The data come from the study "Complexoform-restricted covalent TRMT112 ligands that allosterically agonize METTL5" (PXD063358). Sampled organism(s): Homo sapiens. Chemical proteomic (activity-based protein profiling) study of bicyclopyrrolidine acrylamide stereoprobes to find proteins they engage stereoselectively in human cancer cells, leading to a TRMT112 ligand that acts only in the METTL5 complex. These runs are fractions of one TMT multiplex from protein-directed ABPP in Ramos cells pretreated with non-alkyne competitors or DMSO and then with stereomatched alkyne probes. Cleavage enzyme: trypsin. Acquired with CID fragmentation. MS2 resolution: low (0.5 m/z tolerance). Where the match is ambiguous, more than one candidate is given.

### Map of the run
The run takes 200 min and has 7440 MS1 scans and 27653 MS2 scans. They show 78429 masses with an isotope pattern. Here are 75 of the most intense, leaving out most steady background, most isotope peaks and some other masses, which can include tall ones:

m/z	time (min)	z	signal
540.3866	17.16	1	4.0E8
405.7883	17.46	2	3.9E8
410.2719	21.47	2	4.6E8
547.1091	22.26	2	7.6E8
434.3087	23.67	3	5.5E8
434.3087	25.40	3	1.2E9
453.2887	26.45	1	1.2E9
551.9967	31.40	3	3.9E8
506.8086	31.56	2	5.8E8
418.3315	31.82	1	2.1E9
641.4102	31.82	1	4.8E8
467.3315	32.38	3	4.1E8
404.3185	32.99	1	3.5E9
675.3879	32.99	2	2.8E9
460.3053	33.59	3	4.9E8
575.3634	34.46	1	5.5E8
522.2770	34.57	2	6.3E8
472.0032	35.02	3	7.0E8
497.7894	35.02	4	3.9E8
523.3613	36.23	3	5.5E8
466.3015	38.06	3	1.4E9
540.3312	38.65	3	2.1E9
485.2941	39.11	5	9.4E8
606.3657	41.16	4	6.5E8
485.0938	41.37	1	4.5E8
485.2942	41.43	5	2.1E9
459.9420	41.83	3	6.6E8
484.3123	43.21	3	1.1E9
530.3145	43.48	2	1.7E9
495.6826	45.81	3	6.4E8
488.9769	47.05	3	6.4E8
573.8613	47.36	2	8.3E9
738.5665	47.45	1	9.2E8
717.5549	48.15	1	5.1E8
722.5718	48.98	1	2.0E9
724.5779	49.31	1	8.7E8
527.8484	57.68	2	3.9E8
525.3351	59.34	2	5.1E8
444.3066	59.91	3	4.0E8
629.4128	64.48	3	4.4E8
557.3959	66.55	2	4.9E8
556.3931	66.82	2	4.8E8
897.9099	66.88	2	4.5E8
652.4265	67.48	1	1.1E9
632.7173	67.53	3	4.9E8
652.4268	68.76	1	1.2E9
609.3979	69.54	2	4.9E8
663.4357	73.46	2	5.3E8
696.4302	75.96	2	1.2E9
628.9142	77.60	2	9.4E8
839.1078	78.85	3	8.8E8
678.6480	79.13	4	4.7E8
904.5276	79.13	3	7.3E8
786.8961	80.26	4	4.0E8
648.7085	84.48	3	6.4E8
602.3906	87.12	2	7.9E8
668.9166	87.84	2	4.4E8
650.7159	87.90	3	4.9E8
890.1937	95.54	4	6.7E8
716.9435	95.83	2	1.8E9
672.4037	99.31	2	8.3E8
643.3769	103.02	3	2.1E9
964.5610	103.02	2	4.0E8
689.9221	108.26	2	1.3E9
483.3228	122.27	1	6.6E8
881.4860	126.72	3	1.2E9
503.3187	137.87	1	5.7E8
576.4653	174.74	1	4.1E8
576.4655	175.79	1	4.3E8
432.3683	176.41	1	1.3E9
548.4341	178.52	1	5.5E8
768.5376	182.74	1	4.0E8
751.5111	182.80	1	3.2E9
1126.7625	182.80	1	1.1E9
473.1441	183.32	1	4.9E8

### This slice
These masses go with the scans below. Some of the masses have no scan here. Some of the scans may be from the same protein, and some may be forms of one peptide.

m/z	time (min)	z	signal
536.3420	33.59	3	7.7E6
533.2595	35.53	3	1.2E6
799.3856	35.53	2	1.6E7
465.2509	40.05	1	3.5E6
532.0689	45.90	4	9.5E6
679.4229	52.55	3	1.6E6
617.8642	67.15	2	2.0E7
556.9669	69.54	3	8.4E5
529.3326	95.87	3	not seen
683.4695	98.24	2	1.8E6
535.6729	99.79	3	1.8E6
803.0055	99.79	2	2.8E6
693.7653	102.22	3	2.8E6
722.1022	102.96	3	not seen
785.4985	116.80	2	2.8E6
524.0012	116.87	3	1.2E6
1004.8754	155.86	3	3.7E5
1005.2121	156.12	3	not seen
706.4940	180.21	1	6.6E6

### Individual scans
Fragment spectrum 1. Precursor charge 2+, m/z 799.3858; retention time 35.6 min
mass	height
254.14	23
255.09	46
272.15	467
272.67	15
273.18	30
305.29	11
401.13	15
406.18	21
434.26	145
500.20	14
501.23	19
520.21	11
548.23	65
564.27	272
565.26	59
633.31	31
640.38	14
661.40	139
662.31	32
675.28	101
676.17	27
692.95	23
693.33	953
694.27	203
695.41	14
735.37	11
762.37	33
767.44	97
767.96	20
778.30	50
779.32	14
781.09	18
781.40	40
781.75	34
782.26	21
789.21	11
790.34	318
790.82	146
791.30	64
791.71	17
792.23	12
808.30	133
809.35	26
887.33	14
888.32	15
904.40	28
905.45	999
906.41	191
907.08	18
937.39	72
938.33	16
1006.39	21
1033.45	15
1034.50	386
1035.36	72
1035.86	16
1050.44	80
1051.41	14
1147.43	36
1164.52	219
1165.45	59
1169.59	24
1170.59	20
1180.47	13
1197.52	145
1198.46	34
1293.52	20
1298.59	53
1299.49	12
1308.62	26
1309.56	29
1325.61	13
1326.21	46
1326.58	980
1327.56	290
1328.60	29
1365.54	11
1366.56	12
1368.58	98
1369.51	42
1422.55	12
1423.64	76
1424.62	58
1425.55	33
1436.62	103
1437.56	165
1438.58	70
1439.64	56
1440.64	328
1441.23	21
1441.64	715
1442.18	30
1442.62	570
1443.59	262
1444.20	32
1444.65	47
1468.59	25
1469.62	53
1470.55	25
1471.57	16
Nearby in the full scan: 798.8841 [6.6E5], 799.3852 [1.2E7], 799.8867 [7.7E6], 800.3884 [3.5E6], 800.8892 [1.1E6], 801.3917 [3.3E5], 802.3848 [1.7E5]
Peaks accounted for:
y2-H2O+	254.14
y2-NH3+	255.09
y2+	272.15
a1+	406.18
b1+	434.26
b2+	548.23
y4+	564.27
y4+ isotope	565.26
a3+	633.31
b3+	661.40
b3+ isotope	662.31
y5-H2O+	675.28
y5-H2O+ isotope	676.17
y5+	693.33
y5+ isotope	694.27
a4+	762.37
y6+	808.30
y6+ isotope	809.35
b5+	905.45
b5+ isotope	906.41
y7+	937.39
y7+ isotope	938.33
b6+	1034.50
b6+ isotope	1035.36
y8+	1050.44
y8+ isotope	1051.41
y9-NH3+	1147.43
y9+	1164.52
y9+ isotope	1165.45
a7+	1169.59
b7+	1197.52
b7+ isotope	1198.46
a8+	1298.59
b8-H2O+	1308.62
b8-NH3+	1309.56
b8+	1326.58
b8+ isotope	1327.56
b9+	1423.64
b9+ isotope	1424.62
Interpretation: [TMTpro]-ENLEDEYEPR
Certainty: 0.99
Close rivals: -

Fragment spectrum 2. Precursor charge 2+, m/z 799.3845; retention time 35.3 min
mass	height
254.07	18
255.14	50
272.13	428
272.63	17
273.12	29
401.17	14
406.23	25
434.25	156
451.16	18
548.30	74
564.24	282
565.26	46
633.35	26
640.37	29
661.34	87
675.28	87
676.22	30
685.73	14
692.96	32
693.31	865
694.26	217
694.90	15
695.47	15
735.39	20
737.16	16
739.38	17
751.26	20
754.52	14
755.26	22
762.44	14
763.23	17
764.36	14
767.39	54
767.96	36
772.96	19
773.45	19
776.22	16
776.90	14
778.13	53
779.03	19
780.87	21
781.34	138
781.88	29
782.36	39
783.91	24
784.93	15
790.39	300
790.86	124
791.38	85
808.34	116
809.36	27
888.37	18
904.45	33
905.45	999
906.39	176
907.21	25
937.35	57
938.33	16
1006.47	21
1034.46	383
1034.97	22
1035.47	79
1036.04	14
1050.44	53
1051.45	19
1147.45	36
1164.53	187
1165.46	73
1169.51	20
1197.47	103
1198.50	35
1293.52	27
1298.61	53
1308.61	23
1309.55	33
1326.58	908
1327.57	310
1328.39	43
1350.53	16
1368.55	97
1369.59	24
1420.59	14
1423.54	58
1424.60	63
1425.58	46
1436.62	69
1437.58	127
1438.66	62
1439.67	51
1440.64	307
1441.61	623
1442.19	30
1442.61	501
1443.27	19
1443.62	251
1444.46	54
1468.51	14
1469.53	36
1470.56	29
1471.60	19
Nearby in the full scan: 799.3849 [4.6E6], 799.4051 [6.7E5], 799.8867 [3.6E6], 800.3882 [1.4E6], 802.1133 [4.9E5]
Same precursor as scan 1 and at about the same time. The peaks in common include that scan's b9+, y2+, y4+, y5+, y6+, y7+, y8+ and y9+.
Peaks accounted for:
y2-NH3+	255.14
y2+	272.13
y3+	401.17
a1+	406.23
b1+	434.25
b2+	548.30
y4+	564.24
y4+ isotope	565.26
a3+	633.35
b3+	661.34
y5-H2O+	675.28
y5+	693.31
y5+ isotope	694.26
y6+	808.34
y6+ isotope	809.36
b5+	905.45
b5+ isotope	906.39
y7+	937.35
y7+ isotope	938.33
a6+	1006.47
b6+	1034.46
y8+	1050.44
y8+ isotope	1051.45
y9-NH3+	1147.45
y9+	1164.53
y9+ isotope	1165.46
a7+	1169.51
b7+	1197.47
b7+ isotope	1198.50
a8+	1298.61
b8-H2O+	1308.61
b8-NH3+	1309.55
b8+	1326.58
b8+ isotope	1327.57
b9+	1423.54
b9+ isotope	1424.60
Interpretation: [TMTpro]-ENLEDEYEPR
Certainty: 0.99
Close rivals: -

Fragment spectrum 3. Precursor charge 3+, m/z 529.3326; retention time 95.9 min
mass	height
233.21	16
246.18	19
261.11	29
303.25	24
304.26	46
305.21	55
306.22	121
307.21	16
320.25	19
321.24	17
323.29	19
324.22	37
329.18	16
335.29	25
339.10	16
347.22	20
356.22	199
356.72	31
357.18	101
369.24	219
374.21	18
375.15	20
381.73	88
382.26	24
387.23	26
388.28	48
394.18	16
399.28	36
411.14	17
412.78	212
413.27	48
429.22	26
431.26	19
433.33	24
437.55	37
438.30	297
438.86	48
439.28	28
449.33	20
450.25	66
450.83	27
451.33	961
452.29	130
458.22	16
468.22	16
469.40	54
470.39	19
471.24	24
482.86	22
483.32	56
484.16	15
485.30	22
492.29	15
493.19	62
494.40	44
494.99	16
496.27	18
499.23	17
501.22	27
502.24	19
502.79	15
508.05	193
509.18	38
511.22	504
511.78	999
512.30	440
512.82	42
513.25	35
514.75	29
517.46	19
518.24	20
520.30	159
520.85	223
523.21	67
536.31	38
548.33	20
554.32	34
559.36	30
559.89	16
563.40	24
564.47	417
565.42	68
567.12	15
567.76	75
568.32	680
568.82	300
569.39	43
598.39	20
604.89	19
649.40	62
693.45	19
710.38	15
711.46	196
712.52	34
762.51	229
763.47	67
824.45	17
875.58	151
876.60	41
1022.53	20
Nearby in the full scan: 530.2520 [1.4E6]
Peaks accounted for:
y3++	356.22
b5++	381.73
y4++	412.78
y1-H2O+	433.33
b6++	438.30
y1+	451.33
y1+ isotope	452.29
y5++	469.40
b7++	511.78
b3+	536.31
y2+	564.47
y2+ isotope	565.42
b8++	568.32
b4+	649.40
y3+	711.46
y3+ isotope	712.52
b5+	762.51
b5+ isotope	763.47
b6+	875.58
b6+ isotope	876.60
b7+	1022.53
Interpretation: [TMTpro]-GSSLLLM[Oxidation]LK[TMTpro]
Certainty: 0.99
Close rivals: -

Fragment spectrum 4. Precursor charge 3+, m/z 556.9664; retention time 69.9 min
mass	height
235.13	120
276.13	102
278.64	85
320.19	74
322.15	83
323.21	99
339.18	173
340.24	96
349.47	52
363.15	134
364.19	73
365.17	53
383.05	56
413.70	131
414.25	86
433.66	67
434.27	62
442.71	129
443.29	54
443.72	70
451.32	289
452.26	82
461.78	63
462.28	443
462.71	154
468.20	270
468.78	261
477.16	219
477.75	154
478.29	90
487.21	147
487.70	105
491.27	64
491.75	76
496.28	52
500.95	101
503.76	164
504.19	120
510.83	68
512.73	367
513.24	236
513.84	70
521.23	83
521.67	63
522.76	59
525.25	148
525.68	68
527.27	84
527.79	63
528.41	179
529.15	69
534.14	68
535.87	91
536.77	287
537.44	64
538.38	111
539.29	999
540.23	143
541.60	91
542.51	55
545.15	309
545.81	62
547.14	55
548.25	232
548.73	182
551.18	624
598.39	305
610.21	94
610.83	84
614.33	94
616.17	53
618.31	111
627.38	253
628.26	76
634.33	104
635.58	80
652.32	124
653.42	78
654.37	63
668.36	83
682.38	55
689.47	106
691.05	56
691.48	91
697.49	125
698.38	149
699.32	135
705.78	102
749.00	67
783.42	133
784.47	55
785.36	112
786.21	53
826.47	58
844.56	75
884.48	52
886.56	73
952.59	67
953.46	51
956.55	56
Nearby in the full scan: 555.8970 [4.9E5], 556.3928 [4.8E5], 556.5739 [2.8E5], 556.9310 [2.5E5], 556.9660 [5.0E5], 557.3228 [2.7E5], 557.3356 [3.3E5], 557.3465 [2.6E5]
Peaks accounted for:
y2+	322.15
b7-H2O++	512.73
a2+	537.44
y4-NH3+	539.29
y4-NH3+ isotope	540.23
precursor-H2O+++	551.18
y5+	627.38
y5+ isotope	628.26
b3-H2O+	634.33
b3+	652.32
y6+	698.38
b4+	783.42
b4+ isotope	784.47
y7+	785.36
y7+ isotope	786.21
b5+	884.48
y8+	886.56
Interpretation: [TMTpro]-FISMTSAAPHFR
Certainty: 0.99
Close rivals: -

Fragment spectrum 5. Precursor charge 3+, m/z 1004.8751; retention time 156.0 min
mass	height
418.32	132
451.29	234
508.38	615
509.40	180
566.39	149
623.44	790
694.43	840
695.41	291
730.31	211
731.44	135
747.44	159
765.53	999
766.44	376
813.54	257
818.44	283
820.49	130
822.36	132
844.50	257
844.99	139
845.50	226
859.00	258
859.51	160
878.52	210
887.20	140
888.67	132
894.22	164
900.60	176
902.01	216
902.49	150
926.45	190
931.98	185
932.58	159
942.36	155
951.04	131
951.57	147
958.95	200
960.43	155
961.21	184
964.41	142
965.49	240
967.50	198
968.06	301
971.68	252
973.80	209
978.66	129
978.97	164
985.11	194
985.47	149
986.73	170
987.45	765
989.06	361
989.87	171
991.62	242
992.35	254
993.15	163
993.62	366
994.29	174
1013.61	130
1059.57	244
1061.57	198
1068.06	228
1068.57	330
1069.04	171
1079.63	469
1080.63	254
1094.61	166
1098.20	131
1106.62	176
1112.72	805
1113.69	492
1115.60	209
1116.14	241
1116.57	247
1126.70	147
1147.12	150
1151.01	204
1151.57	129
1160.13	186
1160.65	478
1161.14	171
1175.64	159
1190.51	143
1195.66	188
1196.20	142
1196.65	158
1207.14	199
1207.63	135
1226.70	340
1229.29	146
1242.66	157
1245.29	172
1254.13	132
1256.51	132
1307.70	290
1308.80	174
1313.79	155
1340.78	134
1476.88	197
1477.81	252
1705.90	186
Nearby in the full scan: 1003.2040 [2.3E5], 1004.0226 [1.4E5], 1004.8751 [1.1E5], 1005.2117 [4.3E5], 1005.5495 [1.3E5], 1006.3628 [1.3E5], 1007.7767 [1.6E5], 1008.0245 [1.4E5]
Peaks accounted for:
b1+	418.32
y1+	451.29
y2+	508.38
y2+ isotope	509.40
y3+	623.44
y4+	694.43
y4+ isotope	695.41
y5-H2O+	747.44
y5+	765.53
y5+ isotope	766.44
b4+	813.54
b12++	818.44
b13-H2O++	844.50
y6+	878.52
y15++	894.22
b5+	900.60
b14-H2O++	902.01
y16++	951.04
y7+	965.49
b15++	967.50
b6+	1013.61
y8-H2O+	1061.57
b17++	1068.06
y8+	1079.63
y8+ isotope	1080.63
b7+	1112.72
b7+ isotope	1113.69
b19++	1160.13
y9-NH3+	1175.64
b20++	1195.66
b8+	1226.70
y10+	1307.70
y10+ isotope	1308.80
b9+	1313.79
b10+	1476.88
b13+	1705.90
Interpretation: [TMTpro]-LFTFSLVNSYGTADINSLAADGK[TMTpro]
Certainty: 0.99
Close rivals: -

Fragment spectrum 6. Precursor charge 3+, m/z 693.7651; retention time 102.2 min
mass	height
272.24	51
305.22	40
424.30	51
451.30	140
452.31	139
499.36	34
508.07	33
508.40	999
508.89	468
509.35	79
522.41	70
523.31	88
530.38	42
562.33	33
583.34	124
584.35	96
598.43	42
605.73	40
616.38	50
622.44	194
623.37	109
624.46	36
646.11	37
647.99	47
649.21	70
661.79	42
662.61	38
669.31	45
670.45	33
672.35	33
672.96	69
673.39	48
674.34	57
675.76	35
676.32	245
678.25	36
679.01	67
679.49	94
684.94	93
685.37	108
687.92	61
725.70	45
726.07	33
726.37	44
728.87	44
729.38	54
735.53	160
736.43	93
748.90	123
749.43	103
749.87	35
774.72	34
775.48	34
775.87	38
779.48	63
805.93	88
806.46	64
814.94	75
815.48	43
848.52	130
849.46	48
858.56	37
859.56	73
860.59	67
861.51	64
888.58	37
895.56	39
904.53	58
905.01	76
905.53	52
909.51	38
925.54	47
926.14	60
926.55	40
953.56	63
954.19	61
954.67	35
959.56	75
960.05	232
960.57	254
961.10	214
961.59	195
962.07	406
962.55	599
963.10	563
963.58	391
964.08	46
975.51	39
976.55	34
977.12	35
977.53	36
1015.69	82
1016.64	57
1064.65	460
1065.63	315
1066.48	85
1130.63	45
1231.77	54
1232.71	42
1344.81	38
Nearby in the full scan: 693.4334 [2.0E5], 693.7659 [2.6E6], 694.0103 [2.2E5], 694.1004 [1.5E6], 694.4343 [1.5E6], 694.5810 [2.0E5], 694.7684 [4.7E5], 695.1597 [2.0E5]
Peaks accounted for:
y2+	272.24
a1+	424.30
y6++	508.40
b2+	523.31
y5+	583.34
y8++	616.38
b3+	622.44
y9++	672.96
b4+	735.53
b4+ isotope	736.43
b8++	748.90
y6+	1015.69
y6+ isotope	1016.64
b7+	1064.65
b7+ isotope	1065.63
y7+	1130.63
y8+	1231.77
y8+ isotope	1232.71
y9+	1344.81
Interpretation: [TMTpro]-FAVLLTDK[TMTpro]PTIPR
Certainty: 0.99
Close rivals: -

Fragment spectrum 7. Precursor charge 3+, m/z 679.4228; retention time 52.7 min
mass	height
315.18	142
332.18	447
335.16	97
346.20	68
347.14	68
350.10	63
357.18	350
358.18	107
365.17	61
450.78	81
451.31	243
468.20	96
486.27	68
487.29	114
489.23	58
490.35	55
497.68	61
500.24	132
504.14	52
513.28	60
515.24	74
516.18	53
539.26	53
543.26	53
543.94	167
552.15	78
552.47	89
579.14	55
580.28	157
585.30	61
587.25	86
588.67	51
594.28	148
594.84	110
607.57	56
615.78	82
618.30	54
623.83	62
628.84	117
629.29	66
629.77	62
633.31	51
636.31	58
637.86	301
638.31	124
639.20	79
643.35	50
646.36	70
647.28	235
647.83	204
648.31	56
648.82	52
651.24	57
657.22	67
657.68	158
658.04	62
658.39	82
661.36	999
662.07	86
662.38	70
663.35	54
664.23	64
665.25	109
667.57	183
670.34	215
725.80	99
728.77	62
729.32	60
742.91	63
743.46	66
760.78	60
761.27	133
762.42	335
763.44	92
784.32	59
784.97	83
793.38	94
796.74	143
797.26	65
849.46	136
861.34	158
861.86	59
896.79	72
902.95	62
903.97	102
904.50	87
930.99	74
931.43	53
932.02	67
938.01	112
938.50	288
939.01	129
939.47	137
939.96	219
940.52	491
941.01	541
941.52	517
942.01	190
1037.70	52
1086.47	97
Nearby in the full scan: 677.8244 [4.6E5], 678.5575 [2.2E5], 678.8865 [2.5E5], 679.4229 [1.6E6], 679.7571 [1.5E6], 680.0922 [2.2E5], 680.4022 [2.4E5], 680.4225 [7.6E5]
Peaks accounted for:
b2++	450.78
y1+	451.31
b1+	468.20
b3++	500.24
b4++	543.94
y2+	552.47
b5++	594.28
b6-H2O++	628.84
b6++	637.86
y3+	665.25
b8++	742.91
y4+	762.42
y4+ isotope	763.44
b9++	793.38
y5+	849.46
y7+	1037.70
b4+	1086.47
Interpretation: [TMTpro]-YK[TMTpro]VSTSPLTK[TMTpro]
Certainty: 0.99
Close rivals: -

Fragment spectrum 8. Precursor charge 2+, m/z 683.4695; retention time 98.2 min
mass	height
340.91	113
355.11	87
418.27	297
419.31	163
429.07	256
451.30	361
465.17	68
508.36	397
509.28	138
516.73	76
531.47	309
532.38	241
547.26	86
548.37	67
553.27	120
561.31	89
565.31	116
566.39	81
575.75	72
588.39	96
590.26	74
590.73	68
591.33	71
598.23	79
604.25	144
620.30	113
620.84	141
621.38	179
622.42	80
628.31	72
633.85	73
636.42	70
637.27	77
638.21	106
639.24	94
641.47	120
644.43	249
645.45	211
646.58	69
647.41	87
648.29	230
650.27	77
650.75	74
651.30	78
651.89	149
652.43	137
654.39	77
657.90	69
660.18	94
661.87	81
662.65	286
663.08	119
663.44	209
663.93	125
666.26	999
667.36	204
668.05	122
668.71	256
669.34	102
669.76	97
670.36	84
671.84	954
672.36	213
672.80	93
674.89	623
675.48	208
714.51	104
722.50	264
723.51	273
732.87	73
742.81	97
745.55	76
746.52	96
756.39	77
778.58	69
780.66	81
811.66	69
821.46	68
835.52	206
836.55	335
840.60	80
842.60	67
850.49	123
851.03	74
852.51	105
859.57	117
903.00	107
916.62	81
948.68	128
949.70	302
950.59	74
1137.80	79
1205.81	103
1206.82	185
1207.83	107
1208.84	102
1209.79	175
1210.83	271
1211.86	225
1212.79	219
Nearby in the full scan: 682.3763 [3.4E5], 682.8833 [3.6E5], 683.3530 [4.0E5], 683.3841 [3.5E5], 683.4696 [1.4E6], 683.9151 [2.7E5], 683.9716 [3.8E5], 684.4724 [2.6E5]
Peaks accounted for:
b1+	418.27
y1+	451.30
y2+	508.36
y2+ isotope	509.28
b2+	531.47
y3+	621.38
y3+ isotope	622.42
b3+	644.43
y4+	722.50
b4+	745.55
y5+	835.52
b5-H2O+	840.60
y6+	948.68
Interpretation: [TMTpro]-LIITLGK[TMTpro]
Certainty: 0.85
Close rivals: -

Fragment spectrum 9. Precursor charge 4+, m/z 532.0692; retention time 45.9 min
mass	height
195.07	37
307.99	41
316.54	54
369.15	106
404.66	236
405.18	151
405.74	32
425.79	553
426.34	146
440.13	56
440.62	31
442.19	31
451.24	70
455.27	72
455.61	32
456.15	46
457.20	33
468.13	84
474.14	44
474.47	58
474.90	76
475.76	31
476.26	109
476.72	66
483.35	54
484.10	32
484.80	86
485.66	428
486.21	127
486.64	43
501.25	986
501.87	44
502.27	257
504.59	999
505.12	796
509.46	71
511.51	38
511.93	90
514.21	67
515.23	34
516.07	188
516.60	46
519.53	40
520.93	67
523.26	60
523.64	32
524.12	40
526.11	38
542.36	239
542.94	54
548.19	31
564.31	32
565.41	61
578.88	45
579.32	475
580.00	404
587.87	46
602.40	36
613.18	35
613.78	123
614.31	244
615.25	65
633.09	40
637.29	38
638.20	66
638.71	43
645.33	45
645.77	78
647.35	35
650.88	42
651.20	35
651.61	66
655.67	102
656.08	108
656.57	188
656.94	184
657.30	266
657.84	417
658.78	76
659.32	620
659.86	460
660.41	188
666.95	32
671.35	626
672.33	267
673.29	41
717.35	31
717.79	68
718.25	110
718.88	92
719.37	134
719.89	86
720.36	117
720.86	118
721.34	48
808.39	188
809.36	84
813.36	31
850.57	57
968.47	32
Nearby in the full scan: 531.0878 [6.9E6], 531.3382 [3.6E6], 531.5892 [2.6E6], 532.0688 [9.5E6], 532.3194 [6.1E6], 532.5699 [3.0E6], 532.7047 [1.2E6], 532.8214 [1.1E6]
Peaks accounted for:
b1++	369.15
y7++	404.66
b2++	425.79
y8++	484.80
b7+++	485.66
y4+	501.25
b8+++	504.59
b9+++	542.36
b5++	579.32
y5+	614.31
y5+ isotope	615.25
b6++	659.32
y6+	671.35
y6+ isotope	672.33
b7-H2O++	718.88
y7+	808.39
y7+ isotope	809.36
b2+	850.57
y8+	968.47
Interpretation: [TMTpro]-K[TMTpro]LPPLC[Carbamidomethyl]HGLPTQR
Certainty: 0.99
Close rivals: -

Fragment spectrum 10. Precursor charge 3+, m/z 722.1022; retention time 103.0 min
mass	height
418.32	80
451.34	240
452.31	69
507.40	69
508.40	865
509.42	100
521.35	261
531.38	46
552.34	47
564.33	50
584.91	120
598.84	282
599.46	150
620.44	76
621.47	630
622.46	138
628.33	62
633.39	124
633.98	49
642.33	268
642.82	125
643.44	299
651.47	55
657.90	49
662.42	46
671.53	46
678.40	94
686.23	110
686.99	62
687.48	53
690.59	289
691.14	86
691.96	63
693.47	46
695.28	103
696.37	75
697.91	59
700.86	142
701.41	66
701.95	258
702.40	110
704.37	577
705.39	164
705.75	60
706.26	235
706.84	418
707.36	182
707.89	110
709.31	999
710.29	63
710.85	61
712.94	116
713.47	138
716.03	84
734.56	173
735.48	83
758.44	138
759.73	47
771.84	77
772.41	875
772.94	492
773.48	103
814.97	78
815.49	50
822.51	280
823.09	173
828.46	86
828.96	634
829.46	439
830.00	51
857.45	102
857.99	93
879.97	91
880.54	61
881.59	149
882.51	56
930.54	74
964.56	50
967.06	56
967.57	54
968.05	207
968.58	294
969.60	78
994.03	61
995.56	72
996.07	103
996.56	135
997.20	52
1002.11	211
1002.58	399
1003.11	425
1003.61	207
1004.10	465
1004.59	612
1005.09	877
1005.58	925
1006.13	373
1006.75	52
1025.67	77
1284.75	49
Peaks accounted for:
y1+	451.34
y1+ isotope	452.31
y2+	508.40
y2+ isotope	509.42
b2+	521.35
b5++	598.84
y3+	621.47
y3+ isotope	622.46
b6-H2O++	633.39
b6++	642.33
b7++	716.03
y4+	734.56
y4+ isotope	735.48
b8++	772.41
y9++	822.51
b9++	828.96
b10++	857.45
y10++	879.97
y5+	881.59
y5+ isotope	882.51
y6+	968.58
y6+ isotope	969.60
Interpretation: [TMTpro]-TDK[TMTpro]GWSFLLGK[TMTpro]
Certainty: 0.99
Close rivals: -

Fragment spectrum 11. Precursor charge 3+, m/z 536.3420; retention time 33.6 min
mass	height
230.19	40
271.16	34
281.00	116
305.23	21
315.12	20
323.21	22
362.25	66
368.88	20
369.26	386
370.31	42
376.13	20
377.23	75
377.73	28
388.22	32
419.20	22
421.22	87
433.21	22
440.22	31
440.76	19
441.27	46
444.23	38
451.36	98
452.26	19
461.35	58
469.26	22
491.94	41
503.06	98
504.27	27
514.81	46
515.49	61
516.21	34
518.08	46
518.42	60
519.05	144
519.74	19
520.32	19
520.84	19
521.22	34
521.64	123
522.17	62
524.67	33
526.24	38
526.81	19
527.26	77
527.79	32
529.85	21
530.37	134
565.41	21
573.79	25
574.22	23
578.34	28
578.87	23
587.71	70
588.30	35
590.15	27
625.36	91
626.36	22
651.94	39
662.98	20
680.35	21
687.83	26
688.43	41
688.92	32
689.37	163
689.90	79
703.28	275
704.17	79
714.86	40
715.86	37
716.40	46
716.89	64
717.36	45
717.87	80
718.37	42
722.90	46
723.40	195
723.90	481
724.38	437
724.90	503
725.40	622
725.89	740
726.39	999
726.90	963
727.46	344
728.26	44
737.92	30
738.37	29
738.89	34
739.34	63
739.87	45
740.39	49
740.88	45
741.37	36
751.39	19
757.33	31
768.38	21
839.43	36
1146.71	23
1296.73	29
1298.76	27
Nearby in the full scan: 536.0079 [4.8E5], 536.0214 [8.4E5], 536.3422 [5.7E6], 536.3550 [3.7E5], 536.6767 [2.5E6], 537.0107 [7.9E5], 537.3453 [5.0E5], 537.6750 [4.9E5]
Peaks accounted for:
y1+	451.36
y1+ isotope	452.26
b1+	461.35
b6++	491.94
b8++	578.87
y3+	625.36
y3+ isotope	626.36
y4+	726.39
b4+	768.38
y5+	839.43
y8+	1146.71
Interpretation: [TMTpro]-RPPILTSSK[TMTpro]
Certainty: 0.90
Close rivals: -

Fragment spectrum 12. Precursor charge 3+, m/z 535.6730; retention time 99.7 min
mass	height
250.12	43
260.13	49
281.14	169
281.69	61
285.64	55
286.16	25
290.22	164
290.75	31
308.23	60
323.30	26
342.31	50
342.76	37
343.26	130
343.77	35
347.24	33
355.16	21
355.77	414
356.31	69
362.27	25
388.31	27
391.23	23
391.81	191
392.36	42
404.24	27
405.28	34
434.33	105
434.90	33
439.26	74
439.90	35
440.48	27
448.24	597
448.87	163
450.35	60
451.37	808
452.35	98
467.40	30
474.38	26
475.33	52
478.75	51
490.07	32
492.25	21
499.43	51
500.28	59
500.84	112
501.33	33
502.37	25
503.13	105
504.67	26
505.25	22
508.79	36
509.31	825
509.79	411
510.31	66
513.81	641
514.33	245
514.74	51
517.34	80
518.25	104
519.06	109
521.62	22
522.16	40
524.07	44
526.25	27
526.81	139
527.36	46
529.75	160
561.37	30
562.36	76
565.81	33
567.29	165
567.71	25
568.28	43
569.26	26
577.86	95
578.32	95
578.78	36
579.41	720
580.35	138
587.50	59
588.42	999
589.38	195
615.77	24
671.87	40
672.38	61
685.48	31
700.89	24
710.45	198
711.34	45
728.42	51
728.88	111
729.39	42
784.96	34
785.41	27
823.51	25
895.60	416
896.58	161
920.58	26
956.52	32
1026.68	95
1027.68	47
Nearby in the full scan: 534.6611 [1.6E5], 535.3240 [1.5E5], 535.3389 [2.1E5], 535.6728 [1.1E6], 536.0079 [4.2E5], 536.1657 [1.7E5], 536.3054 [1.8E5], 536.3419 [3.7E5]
Peaks accounted for:
y2++	290.22
b4++	343.26
y3++	355.77
b1+	362.27
b5++	391.81
y1-NH3+	434.33
b6++	448.24
y1+	451.37
y1+ isotope	452.35
b2+	475.33
y6++	509.31
b7++	513.81
precursor-H2O+++	529.75
b8++	578.32
y2+	579.41
y2+ isotope	580.35
b3+	588.42
b3+ isotope	589.38
b4+	685.48
y3+	710.45
y3+ isotope	711.34
y4+	823.51
b6+	895.60
b6+ isotope	896.58
y5+	920.58
b7+	1026.68
b7+ isotope	1027.68
Interpretation: [TMTpro]-GILPPLMQK[TMTpro]
Certainty: 0.99
Close rivals: -

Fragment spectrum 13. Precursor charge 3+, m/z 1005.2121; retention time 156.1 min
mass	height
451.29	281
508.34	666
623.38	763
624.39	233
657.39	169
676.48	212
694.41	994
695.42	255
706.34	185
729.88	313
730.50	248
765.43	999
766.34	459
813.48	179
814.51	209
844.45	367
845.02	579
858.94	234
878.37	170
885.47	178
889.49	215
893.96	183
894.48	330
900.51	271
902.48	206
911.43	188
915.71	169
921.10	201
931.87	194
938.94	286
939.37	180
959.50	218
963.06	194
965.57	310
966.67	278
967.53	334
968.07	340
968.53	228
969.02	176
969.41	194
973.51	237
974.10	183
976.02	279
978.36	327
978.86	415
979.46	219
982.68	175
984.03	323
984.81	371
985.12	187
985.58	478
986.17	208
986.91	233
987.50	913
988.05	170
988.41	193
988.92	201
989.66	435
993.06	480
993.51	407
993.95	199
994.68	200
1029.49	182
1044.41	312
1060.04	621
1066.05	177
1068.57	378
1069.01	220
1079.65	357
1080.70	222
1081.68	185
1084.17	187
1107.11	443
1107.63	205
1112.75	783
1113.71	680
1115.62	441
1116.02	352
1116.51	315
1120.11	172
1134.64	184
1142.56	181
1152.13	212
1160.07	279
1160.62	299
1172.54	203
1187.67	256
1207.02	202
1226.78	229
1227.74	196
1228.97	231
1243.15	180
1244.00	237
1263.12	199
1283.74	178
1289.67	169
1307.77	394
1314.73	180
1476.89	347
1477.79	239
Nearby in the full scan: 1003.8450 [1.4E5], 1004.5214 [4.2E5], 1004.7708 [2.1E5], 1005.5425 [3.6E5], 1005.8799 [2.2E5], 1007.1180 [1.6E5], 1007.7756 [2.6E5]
Peaks accounted for:
y1+	451.29
y2+	508.34
y3+	623.38
y3+ isotope	624.39
y4+	694.41
y4+ isotope	695.42
y5+	765.43
y5+ isotope	766.34
b4+	813.48
b13-H2O++	844.45
y15++	893.96
b5+	900.51
y7+	965.57
b15++	967.53
y8+	1079.65
y8+ isotope	1080.70
b7+	1112.75
b7+ isotope	1113.71
b18-H2O++	1115.62
b19++	1160.07
b8+	1226.78
b8+ isotope	1227.74
y10+	1307.77
b10+	1476.89
b10+ isotope	1477.79
Interpretation: [TMTpro]-LFTFSLVNSYGTADINSLAADGK[TMTpro] via the M+1 peak
Certainty: 0.90
Close rivals: [TMTpro]-LFTFSLVN[Deamidated]SYGTADINSLAADGK[TMTpro] - 0.05
The 1 Da shift has two readings: isotope or deamidation.

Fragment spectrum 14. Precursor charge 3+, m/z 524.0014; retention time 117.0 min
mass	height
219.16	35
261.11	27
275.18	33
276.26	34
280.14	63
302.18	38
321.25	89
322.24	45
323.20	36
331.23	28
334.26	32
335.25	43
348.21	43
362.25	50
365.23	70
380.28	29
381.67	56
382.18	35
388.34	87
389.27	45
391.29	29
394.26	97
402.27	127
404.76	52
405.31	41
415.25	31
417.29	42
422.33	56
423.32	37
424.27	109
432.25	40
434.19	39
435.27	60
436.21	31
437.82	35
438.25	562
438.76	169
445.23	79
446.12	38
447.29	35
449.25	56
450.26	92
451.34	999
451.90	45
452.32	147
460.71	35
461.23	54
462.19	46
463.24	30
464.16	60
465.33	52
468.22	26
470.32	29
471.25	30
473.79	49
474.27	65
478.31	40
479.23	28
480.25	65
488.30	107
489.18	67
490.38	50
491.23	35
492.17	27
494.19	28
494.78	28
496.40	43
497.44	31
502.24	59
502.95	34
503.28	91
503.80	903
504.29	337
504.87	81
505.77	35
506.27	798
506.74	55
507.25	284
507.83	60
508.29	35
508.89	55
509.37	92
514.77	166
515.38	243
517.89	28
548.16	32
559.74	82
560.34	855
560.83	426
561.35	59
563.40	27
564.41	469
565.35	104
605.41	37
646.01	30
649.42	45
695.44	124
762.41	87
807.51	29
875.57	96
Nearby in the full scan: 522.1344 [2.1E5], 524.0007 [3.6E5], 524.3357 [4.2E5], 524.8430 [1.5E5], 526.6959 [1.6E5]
Compared with scan 3, the neutral mass is about 15.99 Da lighter. Shared peaks include scan 3's b4+, b5+, b6+, b6++, y1+ and y2+. Shifted by that mass, divided by the ion's charge: scan 3's b7++ to 503.80, b8++ to 560.34, y3+ to 695.44.
Peaks accounted for:
a1+	334.26
b1+	362.25
b6++	438.25
b2+	449.25
y1+	451.34
b7++	503.80
b8++	560.34
y2+	564.41
y2+ isotope	565.35
b4+	649.42
y3+	695.44
b5+	762.41
b6+	875.57
Interpretation: [TMTpro]-GSSLLLMLK[TMTpro]
Certainty: 0.99
Close rivals: -

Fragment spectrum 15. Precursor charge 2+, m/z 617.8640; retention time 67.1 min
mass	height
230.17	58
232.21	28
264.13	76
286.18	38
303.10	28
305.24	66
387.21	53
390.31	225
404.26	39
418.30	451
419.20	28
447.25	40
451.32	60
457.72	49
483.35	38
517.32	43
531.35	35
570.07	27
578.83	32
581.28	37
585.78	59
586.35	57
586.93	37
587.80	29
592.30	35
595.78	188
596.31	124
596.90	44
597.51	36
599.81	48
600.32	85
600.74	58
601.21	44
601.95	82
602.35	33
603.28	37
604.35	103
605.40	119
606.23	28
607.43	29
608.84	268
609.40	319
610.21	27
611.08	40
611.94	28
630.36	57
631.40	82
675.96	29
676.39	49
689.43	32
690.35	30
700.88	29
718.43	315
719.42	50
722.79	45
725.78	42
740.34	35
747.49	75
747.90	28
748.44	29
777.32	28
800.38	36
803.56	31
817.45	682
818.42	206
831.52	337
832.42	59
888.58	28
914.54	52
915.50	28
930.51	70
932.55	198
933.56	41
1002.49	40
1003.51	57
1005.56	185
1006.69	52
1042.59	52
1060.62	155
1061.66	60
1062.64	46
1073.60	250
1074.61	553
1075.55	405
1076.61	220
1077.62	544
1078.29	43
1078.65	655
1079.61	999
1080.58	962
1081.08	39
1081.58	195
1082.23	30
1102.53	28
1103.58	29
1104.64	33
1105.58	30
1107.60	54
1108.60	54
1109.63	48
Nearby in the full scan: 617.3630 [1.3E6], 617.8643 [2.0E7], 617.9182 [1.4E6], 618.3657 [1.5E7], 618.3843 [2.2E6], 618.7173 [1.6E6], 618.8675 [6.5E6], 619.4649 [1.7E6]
Peaks accounted for:
y2-NH3+	286.18
y2+	303.10
y3-NH3+	387.21
a1+	390.31
y3+	404.26
b1+	418.30
b1+ isotope	419.20
y4+	517.32
b2-H2O+	586.35
b2+	604.35
precursor-H2O++	608.84
y5+	631.40
b3+	718.43
b3+ isotope	719.42
y6-NH3+	800.38
y6+	817.45
y6+ isotope	818.42
b4+	831.52
b4+ isotope	832.42
b5-H2O+	914.54
b5+	932.55
b5+ isotope	933.56
b6-H2O+	1042.59
b6+	1060.62
b6+ isotope	1061.66
Interpretation: [TMTpro]-IWNLTQR
Certainty: 0.99
Close rivals: -

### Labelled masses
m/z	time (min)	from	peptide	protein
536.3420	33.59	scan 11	[TMTpro]-RPPILTSSK[TMTpro]	SLC25A51 (or a close relative)
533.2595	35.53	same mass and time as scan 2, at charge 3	[TMTpro]-ENLEDEYEPR	PRIM2
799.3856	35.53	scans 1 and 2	[TMTpro]-ENLEDEYEPR	PRIM2
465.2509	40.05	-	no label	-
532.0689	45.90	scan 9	[TMTpro]-K[TMTpro]LPPLC[Carbamidomethyl]HGLPTQR	TMX2
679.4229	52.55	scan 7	[TMTpro]-YK[TMTpro]VSTSPLTK[TMTpro]	TMX2
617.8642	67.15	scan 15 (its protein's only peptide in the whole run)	[TMTpro]-IWNLTQR	DCAF13 (rests on one peptide)
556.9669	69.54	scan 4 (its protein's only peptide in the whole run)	[TMTpro]-FISMTSAAPHFR	EEF1AKMT4 (rests on one peptide)
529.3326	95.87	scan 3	[TMTpro]-GSSLLLM[Oxidation]LK[TMTpro]	LNPEP
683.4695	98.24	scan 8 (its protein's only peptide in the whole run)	[TMTpro]-LIITLGK[TMTpro]	CHD9 (rests on one peptide)
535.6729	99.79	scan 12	[TMTpro]-GILPPLMQK[TMTpro]	SLC25A51 (or a close relative)
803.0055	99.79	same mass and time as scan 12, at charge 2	[TMTpro]-GILPPLMQK[TMTpro]	SLC25A51 (or a close relative)
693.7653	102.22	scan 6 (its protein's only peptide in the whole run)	[TMTpro]-FAVLLTDK[TMTpro]PTIPR	TASOR2 (rests on one peptide)
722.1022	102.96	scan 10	[TMTpro]-TDK[TMTpro]GWSFLLGK[TMTpro]	LNPEP
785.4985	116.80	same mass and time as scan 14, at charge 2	[TMTpro]-GSSLLLMLK[TMTpro]	LNPEP
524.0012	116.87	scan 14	[TMTpro]-GSSLLLMLK[TMTpro]	LNPEP
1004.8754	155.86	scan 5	[TMTpro]-LFTFSLVNSYGTADINSLAADGK[TMTpro]	USP4
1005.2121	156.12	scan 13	[TMTpro]-LFTFSLVNSYGTADINSLAADGK[TMTpro] via the M+1 peak	USP4
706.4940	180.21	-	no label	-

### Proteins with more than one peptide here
- Scans 3, 10 and 14: 2 peptides of Leucyl-cystinyl aminopeptidase (LNPEP, Q9UIQ6). These scans cover residues 552-560 and 870-880 of its 1025 residues.
- Scans 7 and 9: 2 peptides of Thioredoxin-related transmembrane protein 2 (TMX2, Q9Y320). These scans cover residues 41-53 and 206-215 of its 296 residues.
- Scans 11 and 12: 2 peptides of Mitochondrial nicotinamide adenine dinucleotide transporter SLC25A51 (SLC25A51, Q9H1U9). These scans cover residues 10-18 and 83-91 of its 297 residues. Each could also come from a close relative.